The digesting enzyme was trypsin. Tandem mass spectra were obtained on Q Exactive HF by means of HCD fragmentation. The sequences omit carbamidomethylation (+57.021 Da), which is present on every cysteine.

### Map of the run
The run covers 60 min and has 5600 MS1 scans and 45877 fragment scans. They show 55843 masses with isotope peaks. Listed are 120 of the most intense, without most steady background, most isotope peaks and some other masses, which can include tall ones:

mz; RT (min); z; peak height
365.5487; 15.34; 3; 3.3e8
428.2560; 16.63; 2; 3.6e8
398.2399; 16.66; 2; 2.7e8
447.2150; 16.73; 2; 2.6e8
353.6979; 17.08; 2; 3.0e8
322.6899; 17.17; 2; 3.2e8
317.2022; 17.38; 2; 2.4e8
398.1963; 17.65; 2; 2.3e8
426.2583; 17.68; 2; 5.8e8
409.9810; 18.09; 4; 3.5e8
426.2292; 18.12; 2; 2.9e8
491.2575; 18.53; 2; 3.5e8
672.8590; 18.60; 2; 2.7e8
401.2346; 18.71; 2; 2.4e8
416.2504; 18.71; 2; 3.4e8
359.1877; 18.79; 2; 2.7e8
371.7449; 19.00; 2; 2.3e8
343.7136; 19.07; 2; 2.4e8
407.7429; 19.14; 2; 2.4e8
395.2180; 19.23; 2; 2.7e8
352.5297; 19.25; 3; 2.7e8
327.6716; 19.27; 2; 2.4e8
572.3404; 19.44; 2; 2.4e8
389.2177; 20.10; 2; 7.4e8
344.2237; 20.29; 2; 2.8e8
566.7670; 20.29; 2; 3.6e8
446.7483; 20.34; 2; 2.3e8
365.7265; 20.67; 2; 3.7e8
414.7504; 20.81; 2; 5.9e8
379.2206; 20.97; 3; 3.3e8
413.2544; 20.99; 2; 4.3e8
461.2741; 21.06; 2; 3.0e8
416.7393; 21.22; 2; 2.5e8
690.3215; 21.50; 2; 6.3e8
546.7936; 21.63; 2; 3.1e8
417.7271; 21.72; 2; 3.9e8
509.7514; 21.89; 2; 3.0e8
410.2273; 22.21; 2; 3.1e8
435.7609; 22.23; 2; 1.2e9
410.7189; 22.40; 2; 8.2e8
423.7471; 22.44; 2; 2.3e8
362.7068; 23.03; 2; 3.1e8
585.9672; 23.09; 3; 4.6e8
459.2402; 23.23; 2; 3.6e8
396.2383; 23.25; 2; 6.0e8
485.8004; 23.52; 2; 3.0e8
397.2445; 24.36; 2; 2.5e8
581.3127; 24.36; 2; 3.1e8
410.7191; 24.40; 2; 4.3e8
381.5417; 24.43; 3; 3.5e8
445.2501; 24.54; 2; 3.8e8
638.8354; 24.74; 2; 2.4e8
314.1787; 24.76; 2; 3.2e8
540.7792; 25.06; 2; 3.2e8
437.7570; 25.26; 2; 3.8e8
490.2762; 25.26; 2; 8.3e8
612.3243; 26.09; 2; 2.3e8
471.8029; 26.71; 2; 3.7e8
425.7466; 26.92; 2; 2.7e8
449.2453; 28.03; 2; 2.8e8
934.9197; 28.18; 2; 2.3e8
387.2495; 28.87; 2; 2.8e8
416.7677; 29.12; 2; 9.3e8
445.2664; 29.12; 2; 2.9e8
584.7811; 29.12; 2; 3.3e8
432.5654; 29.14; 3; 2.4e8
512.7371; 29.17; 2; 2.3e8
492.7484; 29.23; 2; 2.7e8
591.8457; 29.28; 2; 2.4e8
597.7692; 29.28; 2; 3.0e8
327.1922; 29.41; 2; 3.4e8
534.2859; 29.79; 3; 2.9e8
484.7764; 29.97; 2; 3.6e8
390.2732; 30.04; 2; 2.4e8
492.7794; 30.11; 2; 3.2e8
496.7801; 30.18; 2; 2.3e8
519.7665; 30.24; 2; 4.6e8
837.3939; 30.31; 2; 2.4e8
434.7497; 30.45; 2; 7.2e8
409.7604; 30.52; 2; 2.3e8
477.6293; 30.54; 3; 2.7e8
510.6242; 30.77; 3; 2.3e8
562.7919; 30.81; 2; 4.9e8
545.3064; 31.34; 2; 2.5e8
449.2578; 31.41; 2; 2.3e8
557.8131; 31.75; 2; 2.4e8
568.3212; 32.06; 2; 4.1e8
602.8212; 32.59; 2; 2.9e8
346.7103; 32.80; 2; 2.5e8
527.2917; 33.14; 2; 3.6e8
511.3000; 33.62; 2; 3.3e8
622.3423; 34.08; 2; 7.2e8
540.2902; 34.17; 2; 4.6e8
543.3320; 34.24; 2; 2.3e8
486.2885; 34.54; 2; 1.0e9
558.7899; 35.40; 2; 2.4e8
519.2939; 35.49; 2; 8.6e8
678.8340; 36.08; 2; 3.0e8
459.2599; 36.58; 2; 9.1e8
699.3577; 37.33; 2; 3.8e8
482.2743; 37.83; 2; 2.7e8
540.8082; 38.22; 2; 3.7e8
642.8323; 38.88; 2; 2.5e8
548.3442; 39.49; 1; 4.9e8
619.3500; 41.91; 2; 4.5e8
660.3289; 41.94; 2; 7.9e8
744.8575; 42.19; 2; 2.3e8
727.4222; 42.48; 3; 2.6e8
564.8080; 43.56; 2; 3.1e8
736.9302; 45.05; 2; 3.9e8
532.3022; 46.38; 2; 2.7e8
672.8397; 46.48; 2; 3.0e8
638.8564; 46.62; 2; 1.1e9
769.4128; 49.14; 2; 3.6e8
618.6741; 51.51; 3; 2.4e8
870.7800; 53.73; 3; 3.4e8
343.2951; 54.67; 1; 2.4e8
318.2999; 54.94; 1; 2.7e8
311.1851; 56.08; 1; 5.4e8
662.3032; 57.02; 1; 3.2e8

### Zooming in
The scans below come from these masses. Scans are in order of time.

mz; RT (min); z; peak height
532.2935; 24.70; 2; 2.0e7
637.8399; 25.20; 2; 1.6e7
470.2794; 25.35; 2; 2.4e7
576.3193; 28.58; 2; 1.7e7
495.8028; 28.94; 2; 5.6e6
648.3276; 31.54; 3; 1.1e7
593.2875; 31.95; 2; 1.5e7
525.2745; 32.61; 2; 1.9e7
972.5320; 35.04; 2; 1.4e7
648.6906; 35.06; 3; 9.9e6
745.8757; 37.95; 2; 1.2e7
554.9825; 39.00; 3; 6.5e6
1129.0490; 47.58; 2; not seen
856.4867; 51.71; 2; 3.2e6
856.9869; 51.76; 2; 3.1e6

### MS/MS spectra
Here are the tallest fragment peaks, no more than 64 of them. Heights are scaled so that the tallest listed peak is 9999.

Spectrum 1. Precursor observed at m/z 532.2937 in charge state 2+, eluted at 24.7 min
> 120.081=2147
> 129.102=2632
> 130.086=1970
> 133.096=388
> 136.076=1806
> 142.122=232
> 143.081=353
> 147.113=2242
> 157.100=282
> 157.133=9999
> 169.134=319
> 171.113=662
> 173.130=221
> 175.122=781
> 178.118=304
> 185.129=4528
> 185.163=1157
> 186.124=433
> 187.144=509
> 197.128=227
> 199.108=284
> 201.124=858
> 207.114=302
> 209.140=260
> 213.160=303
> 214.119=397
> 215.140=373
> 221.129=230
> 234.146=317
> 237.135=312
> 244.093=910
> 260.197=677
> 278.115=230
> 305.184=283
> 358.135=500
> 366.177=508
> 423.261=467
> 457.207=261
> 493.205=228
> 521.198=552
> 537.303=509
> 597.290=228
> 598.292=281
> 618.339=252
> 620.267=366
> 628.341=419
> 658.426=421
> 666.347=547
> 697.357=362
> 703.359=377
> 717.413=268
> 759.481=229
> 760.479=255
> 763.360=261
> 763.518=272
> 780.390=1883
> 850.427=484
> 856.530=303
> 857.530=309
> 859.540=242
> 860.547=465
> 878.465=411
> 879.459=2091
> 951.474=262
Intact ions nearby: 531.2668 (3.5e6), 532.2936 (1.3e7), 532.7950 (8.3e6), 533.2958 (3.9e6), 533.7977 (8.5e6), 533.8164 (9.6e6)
Fragment assignments:
y1-H2O	129.102
y1-NH3	130.086
imm. Y	136.076
y1	147.113
a2	157.133
b2	185.129
internal LV-CO	185.163
internal VN-CO	186.124
internal LV	213.160
internal VN	214.119
internal NE	244.093
y2	260.197
internal NY	278.115
internal NEN	358.135
y3	423.261
internal VNEN	457.207
internal NENY	521.198
y4	537.303
y5	666.347
y6-NH3	763.360
y6	780.390
y7	879.459
Best candidate: ALVNENYLK, 99%

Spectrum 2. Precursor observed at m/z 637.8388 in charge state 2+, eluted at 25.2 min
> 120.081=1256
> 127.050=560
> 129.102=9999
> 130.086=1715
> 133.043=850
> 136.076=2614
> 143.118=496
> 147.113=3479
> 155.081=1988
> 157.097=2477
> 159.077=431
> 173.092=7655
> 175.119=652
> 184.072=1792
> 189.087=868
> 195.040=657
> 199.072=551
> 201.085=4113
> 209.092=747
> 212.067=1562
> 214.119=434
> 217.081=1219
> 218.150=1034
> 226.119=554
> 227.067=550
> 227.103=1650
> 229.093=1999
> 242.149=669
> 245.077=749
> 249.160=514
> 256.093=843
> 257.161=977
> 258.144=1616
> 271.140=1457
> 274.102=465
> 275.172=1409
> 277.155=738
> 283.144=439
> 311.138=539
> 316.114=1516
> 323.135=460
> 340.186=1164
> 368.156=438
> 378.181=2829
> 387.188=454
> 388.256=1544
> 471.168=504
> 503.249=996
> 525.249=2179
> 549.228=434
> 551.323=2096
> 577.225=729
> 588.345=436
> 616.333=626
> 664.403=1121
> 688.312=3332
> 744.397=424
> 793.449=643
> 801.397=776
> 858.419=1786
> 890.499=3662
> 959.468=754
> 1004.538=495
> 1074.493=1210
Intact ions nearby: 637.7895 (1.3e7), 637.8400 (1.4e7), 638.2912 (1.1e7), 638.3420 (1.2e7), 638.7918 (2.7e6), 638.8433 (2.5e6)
Fragment assignments:
a2	129.102
y1-NH3	130.086
imm. Y	136.076
y1	147.113
b2	157.097
y2-H2O	257.161
y2-NH3	258.144
b3	271.140
y2	275.172
internal PEI	340.186
b4-NH3	368.156
y3	388.256
internal PEIY	503.249
y4	551.323
internal PEIYL	616.333
y5	664.403
internal PEIYLQ	744.397
y6	793.449
y7	890.499
y8	1004.538
Best candidate: GVNNPEIYLQK, 99%
Likely co-fragmented peptide: AEDTGIYFCAK (2+), giving b2 201.085, y2 218.150, b3 316.114, y3 378.181, y4 525.249, y5 688.312, y6 801.397, y7 858.419, y8 959.468, y9 1074.493

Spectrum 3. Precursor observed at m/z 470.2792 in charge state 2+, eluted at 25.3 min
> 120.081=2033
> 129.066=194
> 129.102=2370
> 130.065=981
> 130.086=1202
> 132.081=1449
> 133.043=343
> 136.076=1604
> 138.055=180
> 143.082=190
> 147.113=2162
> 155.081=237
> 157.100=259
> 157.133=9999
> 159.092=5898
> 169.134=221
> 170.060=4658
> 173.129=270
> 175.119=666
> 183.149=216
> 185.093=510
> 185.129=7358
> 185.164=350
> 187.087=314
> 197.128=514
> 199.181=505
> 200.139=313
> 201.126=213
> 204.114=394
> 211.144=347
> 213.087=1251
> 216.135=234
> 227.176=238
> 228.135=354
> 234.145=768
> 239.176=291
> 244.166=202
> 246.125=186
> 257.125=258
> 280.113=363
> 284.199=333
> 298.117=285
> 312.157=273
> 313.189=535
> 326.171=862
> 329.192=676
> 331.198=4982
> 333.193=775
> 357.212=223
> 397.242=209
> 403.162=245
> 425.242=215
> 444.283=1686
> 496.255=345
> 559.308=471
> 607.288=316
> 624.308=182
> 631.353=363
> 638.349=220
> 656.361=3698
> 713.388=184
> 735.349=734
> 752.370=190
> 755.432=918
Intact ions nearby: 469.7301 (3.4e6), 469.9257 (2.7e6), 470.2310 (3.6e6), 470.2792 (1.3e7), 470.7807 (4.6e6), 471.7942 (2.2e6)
Fragment assignments:
y1-H2O	129.102
y1-NH3	130.086
y1	147.113
a2	157.133
internal VP-CO	169.134
internal LP-CO	183.149
internal PS	185.093
b2	185.129
internal VP	197.128
internal LP	211.144
internal PD	213.087
y2-H2O	216.135
y2	234.145
b3	284.199
internal VPD	312.157
y3-H2O	313.189
internal PDL	326.171
y3	331.198
internal IVPD	425.242
y4	444.283
y5	559.308
y6-H2O	638.349
y6	656.361
y7	755.432
Best candidate: AIVPDLPSK, 99%

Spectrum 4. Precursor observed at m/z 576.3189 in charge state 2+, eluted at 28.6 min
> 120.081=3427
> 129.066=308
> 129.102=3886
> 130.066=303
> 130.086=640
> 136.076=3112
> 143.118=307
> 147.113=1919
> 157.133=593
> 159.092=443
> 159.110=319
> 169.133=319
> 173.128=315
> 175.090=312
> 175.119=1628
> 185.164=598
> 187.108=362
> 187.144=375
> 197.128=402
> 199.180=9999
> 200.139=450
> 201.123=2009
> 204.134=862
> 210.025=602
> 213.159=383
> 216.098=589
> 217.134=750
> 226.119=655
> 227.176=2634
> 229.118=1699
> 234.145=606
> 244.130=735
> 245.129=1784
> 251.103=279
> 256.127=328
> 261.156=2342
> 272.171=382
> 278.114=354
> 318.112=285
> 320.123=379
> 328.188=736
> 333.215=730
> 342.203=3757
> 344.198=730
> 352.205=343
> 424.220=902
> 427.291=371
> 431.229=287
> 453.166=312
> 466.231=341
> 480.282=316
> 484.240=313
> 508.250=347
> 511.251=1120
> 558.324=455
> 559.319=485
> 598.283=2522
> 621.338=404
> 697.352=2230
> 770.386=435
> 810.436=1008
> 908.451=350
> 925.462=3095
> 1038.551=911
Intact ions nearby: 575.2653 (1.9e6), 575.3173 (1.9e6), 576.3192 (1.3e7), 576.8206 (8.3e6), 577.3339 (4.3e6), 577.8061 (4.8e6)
Fragment assignments:
y1-H2O	129.102
y1-NH3	130.086
imm. Y	136.076
y1	147.113
internal IV-CO	185.164
internal VS	187.108
a2	199.180
internal LD-CO	201.123
internal IV	213.159
b2	227.176
internal LD	229.118
y2-NH3	244.130
internal SY	251.103
y2	261.156
internal YN	278.114
internal DIV	328.188
b3	342.203
y3	424.220
y4	511.251
y5	598.283
y6	697.352
y7	810.436
y8	925.462
y9	1038.551
Best candidate: ILDIVSSYNK, 99%

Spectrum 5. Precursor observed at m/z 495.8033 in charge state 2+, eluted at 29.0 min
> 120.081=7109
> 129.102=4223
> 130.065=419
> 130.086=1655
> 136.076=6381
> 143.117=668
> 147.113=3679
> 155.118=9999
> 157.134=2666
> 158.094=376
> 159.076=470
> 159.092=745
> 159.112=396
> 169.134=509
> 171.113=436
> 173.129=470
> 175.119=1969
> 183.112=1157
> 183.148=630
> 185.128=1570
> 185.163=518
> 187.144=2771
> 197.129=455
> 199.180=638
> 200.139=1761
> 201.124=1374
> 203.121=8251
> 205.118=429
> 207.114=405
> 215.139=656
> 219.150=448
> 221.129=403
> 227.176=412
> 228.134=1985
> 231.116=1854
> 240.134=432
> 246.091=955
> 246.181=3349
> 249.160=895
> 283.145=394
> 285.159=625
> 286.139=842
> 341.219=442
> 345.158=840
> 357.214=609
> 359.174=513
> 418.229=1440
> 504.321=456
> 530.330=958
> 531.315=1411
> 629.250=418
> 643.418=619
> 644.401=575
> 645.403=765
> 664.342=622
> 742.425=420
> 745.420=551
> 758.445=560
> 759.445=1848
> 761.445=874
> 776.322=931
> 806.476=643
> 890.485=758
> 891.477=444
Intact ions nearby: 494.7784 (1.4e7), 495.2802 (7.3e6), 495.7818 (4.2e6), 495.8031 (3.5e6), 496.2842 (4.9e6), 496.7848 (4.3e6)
Fragment assignments:
y1-H2O	129.102
y1-NH3	130.086
imm. Y	136.076
y1	147.113
a2	157.134
b2	185.128
y2	246.181
y3-NH3	357.214
y5	530.330
y6	643.418
b7	745.420
y7	806.476
Best candidate: LAYLGVQVK, 99%
Likely co-fragmented peptide: VMNLIGDVK (2+), giving b2 231.116, b3 345.158, y4 418.229, y5 531.315, y6 644.401, y7 758.445

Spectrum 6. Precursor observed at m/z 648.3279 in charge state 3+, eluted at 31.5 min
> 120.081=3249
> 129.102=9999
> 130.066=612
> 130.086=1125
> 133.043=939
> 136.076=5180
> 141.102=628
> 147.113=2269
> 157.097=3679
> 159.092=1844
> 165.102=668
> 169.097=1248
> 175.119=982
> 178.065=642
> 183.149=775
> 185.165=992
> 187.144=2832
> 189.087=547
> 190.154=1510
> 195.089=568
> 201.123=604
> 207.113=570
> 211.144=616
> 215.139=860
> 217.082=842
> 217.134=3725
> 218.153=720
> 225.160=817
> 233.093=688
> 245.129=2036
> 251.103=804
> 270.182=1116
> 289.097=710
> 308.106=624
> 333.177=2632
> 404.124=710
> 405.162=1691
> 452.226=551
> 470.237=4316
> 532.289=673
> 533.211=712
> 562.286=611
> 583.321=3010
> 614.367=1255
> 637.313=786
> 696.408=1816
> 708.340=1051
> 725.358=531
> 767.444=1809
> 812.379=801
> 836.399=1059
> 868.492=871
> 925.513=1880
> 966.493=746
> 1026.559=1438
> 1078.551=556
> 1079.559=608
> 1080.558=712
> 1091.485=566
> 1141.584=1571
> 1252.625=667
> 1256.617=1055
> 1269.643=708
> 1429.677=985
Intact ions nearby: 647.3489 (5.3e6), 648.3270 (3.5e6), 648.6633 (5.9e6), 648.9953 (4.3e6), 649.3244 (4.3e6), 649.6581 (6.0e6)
Fragment assignments:
imm. F	120.081
a2	129.102
y1-NH3	130.086
imm. C(cam)	133.043
y1	147.113
b2	157.097
internal LP-CO	183.149
internal DT-CO	189.087
internal HG	195.089
internal LP	211.144
internal DT	217.082
internal PF-CO	217.134
internal PF	245.129
b3	270.182
internal CQ	289.097
internal FC	308.106
y3	333.177
internal CQD	404.124
internal PFC	405.162
y4-H2O	452.226
y4	470.237
y11-H2O 2+	562.286
y5	583.321
y6	696.408
y7	767.444
y8	868.492
y9	925.513
y10	1026.559
y11	1141.584
y12-NH3	1252.625
y12	1269.643
y13	1429.677
Best candidate: GVLPFCQDTGTAIIHGEK, 99%

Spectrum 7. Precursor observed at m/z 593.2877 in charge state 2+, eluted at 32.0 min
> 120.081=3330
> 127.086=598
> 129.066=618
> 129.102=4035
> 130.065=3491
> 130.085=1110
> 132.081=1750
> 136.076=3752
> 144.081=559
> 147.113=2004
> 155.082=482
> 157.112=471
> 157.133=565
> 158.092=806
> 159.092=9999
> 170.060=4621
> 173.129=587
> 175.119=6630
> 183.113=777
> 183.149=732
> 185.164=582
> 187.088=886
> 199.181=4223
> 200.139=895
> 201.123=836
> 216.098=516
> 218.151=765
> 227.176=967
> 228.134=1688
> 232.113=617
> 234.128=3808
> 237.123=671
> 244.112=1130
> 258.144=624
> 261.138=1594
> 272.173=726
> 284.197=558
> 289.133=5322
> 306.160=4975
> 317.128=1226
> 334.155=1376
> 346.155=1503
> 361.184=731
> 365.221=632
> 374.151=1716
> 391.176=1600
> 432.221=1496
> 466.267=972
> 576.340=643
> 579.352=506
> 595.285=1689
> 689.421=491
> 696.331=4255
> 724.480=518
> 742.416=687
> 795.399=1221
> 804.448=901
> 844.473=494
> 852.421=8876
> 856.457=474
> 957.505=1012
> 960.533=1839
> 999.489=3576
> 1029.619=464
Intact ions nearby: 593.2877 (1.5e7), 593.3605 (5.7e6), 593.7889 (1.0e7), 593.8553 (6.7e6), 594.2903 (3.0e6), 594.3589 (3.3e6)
Fragment assignments:
imm. F	120.081
imm. Y	136.076
y1-NH3	158.092
imm. W	159.092
internal VT-CO	173.129
y1	175.119
internal VT-H2O	183.113
internal VT	201.123
internal GVT	258.144
a2	306.160
b2	334.155
y3	361.184
b3	391.176
y4	432.221
y5	595.285
y6	696.331
y7	795.399
y8	852.421
y9	999.489
Best candidate: WFGVTYAADR, 99%

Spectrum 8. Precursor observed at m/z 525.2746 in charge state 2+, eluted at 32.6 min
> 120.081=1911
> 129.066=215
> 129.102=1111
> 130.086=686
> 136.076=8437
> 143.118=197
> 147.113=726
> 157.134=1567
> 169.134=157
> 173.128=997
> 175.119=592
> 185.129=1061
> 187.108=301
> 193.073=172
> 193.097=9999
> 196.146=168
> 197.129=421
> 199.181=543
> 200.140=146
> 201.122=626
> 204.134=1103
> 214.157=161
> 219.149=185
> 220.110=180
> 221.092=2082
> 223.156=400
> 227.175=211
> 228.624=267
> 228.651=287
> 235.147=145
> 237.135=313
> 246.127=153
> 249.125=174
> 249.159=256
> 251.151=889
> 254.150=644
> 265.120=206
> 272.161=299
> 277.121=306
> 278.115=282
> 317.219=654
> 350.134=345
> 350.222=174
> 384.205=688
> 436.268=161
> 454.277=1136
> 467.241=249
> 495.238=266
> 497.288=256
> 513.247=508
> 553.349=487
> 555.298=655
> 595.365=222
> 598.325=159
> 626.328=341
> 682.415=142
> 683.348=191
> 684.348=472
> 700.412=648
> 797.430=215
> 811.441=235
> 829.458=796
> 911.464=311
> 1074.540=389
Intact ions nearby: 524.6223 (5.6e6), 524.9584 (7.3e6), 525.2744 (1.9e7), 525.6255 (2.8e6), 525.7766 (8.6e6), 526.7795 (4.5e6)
Fragment assignments:
imm. F	120.081
y1-H2O	129.102
y1-NH3	130.086
imm. Y	136.076
y1	147.113
y2-NH3	187.108
a2	193.097
y2	204.134
b2	221.092
internal HL-CO	223.156
internal VH	237.135
internal HL	251.151
y3	317.219
b3	350.134
internal FVH	384.205
y4-H2O	436.268
y4	454.277
internal FVHL	497.288
internal EFVH	513.247
y5	553.349
y6	700.412
y7-H2O	811.441
y7	829.458
Best candidate: GYEFVHLGK, 99%

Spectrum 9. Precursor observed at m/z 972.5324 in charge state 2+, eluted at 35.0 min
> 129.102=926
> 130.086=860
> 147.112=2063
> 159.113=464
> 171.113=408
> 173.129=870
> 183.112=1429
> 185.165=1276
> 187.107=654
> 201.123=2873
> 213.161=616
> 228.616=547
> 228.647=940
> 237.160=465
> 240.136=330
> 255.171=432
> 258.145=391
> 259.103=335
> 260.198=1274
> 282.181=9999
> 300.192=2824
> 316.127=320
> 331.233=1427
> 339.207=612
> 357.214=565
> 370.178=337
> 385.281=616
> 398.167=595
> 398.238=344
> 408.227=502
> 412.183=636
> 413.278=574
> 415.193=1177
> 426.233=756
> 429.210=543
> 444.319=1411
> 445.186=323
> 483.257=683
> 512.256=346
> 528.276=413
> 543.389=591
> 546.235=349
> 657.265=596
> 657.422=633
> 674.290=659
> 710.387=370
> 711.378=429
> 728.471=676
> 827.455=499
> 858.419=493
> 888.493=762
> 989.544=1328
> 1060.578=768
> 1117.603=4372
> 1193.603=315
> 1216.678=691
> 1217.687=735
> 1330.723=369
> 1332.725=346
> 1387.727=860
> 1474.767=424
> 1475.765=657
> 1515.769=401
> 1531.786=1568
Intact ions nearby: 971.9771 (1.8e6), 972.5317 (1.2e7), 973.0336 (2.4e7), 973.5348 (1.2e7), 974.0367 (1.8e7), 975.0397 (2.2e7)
Fragment assignments:
y1-H2O	129.102
y1-NH3	130.086
y1	147.112
internal SV-CO	159.113
internal IG	171.113
a2	173.129
b2-H2O	183.112
internal VI-CO	185.165
internal SV	187.107
b2	201.123
internal VI	213.161
internal IGS-H2O	240.136
internal IGS	258.145
internal SGN	259.103
y2	260.198
b3-H2O	282.181
b3	300.192
internal GSGN	316.127
y3	331.233
internal SVIG	357.214
a4	385.281
internal ANVL	398.238
b4	413.278
y4	444.319
internal CANV	445.186
y5	543.389
y6	657.422
b8-H2O	710.387
b8-NH3	711.378
y7	728.471
b9	827.455
y8	888.493
y9	989.544
y10	1060.578
y11	1117.603
y12	1216.678
y12 M+1	1217.687
y13	1330.723
y14	1387.727
y15	1474.767
y15 M+1	1475.765
y16	1531.786
Best candidate: ISVIGSGNVGATCANVLALK, 99%

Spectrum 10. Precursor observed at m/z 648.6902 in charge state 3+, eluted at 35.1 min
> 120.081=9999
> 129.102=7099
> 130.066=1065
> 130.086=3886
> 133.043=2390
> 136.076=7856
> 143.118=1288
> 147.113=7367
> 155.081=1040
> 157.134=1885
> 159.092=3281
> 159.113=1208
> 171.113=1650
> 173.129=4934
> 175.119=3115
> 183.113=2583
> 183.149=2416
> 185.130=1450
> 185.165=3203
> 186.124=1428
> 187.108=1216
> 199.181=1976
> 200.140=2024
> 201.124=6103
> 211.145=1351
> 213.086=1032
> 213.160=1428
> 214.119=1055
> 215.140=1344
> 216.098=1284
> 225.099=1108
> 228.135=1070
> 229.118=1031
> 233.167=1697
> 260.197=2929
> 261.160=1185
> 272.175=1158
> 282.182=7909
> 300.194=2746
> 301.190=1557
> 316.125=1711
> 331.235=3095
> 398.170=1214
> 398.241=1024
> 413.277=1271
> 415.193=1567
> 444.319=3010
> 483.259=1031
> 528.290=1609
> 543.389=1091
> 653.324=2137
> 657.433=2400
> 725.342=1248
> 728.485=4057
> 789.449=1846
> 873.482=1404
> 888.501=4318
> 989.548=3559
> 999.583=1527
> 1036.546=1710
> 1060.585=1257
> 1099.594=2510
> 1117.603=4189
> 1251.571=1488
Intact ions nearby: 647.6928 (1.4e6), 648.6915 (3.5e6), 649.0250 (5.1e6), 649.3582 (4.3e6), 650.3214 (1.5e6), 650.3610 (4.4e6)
Same neutral mass as scan 9, at another charge and at about the same time. Shared peaks include scan 9's y3, y4, y5, y6, y8, y9, y10 and y11.
Fragment assignments:
y1-H2O	129.102
y1-NH3	130.086
imm. C(cam)	133.043
internal IG-CO	143.118
y1	147.113
internal LA-CO	157.134
internal SV-CO	159.113
internal IG	171.113
a2	173.129
b2-H2O	183.113
internal LA	185.130
internal VI-CO	185.165
internal NV-CO	186.124
internal SV	187.108
b2	201.124
internal VI	213.160
internal NV	214.119
internal VGA	228.135
y2	260.197
b3-H2O	282.182
b3	300.194
internal GSGN	316.125
y3	331.235
internal ANVL	398.241
b4	413.277
y4	444.319
y5	543.389
y6	657.433
y8	888.501
y9	989.548
y10	1060.585
y11-H2O	1099.594
y11	1117.603
Best candidate: ISVIGSGNVGATCANVLALK, 99%

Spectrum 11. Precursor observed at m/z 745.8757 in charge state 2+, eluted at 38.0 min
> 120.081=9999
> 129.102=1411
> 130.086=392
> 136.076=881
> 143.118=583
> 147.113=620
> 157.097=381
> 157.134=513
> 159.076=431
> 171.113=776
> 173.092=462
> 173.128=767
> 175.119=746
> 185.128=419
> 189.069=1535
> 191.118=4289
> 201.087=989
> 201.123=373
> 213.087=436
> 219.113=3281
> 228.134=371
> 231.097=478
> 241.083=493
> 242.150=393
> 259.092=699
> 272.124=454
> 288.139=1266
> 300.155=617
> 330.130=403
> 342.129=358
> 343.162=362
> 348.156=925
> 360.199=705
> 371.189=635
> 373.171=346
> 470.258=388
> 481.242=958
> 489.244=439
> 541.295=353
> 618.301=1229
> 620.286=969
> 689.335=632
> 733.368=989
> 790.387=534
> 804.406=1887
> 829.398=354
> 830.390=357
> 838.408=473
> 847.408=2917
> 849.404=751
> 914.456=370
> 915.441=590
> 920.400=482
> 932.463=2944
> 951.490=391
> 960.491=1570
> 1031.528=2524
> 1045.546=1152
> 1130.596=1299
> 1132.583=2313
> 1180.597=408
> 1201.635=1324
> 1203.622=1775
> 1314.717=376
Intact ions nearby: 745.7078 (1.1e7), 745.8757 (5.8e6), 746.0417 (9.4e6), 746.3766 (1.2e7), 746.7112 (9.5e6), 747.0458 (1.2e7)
Fragment assignments:
y1	175.119
b2	189.069
internal GVA	228.134
b3	288.139
y3	360.199
y4	489.244
y5	620.286
y6	733.368
y7	804.406
y8-H2O	914.456
y8-NH3	915.441
y8	932.463
y9	1045.546
y10	1132.583
y11	1203.622
Best candidate: MGVASIQALMEGQR, 99%
Likely co-fragmented peptide: FAEETGVDALAVAIGTAHGNYK (3+), giving y1 147.113, b2 219.113, b3 348.156, y4 481.242, y5 618.301, y6 689.335, y7 790.387, y8 847.408, b9 920.400, y9 960.491, y10 1031.528, y11 1130.596, y12 1201.635, y13 1314.717

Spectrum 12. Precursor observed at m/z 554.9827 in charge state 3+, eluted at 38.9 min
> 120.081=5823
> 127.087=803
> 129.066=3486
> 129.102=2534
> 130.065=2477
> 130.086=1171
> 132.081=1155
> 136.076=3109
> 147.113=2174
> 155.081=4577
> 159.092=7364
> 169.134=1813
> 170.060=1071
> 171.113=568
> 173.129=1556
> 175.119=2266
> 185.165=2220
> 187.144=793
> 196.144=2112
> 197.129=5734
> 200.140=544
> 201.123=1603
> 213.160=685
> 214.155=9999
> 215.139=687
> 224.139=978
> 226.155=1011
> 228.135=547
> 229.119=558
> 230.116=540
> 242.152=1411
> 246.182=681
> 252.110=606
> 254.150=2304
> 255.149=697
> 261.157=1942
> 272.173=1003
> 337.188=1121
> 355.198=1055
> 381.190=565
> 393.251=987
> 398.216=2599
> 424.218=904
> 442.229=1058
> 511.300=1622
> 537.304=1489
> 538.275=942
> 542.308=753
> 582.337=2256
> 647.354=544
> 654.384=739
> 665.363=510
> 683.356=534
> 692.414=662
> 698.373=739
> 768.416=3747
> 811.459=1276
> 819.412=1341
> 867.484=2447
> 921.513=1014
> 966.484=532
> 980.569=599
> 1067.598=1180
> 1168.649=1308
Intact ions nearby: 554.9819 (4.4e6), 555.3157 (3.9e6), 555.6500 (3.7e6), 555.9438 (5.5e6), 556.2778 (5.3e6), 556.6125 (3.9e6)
Fragment assignments: none made
Best candidate: unassigned

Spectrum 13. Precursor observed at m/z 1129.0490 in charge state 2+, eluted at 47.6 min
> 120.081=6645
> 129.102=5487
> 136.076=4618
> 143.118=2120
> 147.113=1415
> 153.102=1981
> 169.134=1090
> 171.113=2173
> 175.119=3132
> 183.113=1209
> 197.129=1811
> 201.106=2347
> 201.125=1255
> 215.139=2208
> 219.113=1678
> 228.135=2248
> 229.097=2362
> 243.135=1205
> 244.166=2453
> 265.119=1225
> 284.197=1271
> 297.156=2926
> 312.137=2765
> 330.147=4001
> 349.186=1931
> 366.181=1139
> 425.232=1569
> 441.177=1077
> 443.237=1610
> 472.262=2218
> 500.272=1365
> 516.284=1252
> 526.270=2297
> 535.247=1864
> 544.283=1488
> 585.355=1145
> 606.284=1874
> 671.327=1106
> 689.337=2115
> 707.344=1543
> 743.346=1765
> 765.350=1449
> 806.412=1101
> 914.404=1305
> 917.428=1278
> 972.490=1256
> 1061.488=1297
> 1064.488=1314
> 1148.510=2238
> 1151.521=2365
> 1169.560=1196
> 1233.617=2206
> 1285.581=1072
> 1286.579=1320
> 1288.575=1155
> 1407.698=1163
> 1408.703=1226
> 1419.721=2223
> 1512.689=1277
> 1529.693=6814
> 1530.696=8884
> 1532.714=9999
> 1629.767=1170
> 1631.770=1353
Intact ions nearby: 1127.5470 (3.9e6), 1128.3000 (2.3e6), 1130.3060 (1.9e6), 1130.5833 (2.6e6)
Fragment assignments: none made
Best candidate: not identified

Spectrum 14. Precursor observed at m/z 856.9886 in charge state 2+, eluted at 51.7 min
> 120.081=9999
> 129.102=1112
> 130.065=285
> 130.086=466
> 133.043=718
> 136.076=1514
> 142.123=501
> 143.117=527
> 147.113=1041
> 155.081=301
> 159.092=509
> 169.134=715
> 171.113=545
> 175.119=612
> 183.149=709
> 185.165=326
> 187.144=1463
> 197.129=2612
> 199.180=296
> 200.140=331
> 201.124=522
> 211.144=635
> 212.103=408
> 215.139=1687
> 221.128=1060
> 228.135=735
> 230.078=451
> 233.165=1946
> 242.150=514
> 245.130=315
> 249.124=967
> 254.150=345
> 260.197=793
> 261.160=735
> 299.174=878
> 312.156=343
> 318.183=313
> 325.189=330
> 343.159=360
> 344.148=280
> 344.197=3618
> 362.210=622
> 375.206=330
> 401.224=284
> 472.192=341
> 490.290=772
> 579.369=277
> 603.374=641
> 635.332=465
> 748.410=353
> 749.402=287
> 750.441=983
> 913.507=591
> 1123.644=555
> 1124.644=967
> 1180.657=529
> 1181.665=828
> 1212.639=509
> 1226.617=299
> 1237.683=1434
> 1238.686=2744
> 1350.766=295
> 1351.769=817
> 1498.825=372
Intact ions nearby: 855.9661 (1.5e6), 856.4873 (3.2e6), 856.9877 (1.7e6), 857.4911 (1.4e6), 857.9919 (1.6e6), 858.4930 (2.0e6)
Fragment assignments:
imm. F	120.081
y1-H2O	129.102
y1-NH3	130.086
imm. Y	136.076
internal LG-CO	143.117
y1	147.113
internal GP	155.081
internal LG	171.113
internal PL-CO	183.149
a2	187.144
b2-H2O	197.129
internal PL	211.144
internal GGP	212.103
b2	215.139
internal TF-CO	221.128
internal LGG	228.135
internal FL-CO	233.165
internal TF	249.124
y2	260.197
internal FL	261.160
internal FLG	318.183
internal LGGP	325.189
b3-H2O	344.197
b3	362.210
internal FLGG	375.206
y4	490.290
y5	603.374
y6	750.441
y7	913.507
y9	1123.644
y9 M+1	1124.644
y10	1180.657
y10 M+1	1181.665
y11	1237.683
y11 M+1	1238.686
y12	1350.766
y12 M+1	1351.769
Best candidate: ITFLGGPLYFLTELK selected as M+1, 99%

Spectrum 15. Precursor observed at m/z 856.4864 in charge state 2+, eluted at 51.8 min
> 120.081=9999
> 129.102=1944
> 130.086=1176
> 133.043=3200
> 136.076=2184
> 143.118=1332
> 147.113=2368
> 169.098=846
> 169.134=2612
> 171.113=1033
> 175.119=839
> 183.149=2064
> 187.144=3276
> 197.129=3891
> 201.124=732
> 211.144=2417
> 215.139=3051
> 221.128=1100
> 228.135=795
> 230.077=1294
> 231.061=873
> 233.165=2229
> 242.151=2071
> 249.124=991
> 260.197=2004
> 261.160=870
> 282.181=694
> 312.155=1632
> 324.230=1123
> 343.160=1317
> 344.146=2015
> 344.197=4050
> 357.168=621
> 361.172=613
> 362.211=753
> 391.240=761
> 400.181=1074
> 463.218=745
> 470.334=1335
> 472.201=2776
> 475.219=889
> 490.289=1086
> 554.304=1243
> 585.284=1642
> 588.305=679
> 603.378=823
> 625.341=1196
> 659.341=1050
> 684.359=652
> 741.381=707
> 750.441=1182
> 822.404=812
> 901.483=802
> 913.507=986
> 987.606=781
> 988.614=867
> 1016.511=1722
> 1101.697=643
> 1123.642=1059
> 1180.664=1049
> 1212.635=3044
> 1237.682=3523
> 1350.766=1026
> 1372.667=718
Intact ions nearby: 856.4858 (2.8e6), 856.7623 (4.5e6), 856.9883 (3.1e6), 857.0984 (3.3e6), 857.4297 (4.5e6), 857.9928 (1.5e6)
Fragment assignments:
imm. F	120.081
y1-H2O	129.102
y1-NH3	130.086
imm. Y	136.076
internal LG-CO	143.118
y1	147.113
internal LG	171.113
internal PL-CO	183.149
a2	187.144
b2-H2O	197.129
internal PL	211.144
b2	215.139
internal TF-CO	221.128
internal LGG	228.135
internal FL-CO	233.165
internal TF	249.124
y2	260.197
internal FL	261.160
b3-H2O	344.197
b3	362.211
y4	490.289
y5	603.378
y6	750.441
y7	913.507
y9	1123.642
y10	1180.664
y11	1237.682
y12	1350.766
Best candidate: ITFLGGPLYFLTELK, 99%
Likely co-fragmented peptide: NDIQIVGINDLCPVDYLAYMLK (3+), giving b2 230.077, b3 343.160, y3 391.240, y4 554.304, y5 625.341, y7 901.483, y8 1016.511, y10 1212.635, y11 1372.667

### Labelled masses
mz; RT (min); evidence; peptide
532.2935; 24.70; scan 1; ALVNENYLK
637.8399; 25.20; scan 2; GVNNPEIYLQK
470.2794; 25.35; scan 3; AIVPDLPSK
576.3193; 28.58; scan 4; ILDIVSSYNK
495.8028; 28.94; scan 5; LAYLGVQVK
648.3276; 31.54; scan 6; GVLPFCQDTGTAIIHGEK
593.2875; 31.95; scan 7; WFGVTYAADR
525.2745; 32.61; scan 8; GYEFVHLGK
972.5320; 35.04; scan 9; ISVIGSGNVGATCANVLALK
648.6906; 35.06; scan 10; ISVIGSGNVGATCANVLALK
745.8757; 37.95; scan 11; MGVASIQALMEGQR
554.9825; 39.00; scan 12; unlabelled
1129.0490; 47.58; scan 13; unlabelled
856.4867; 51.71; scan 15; ITFLGGPLYFLTELK
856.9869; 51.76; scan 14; ITFLGGPLYFLTELK selected as M+1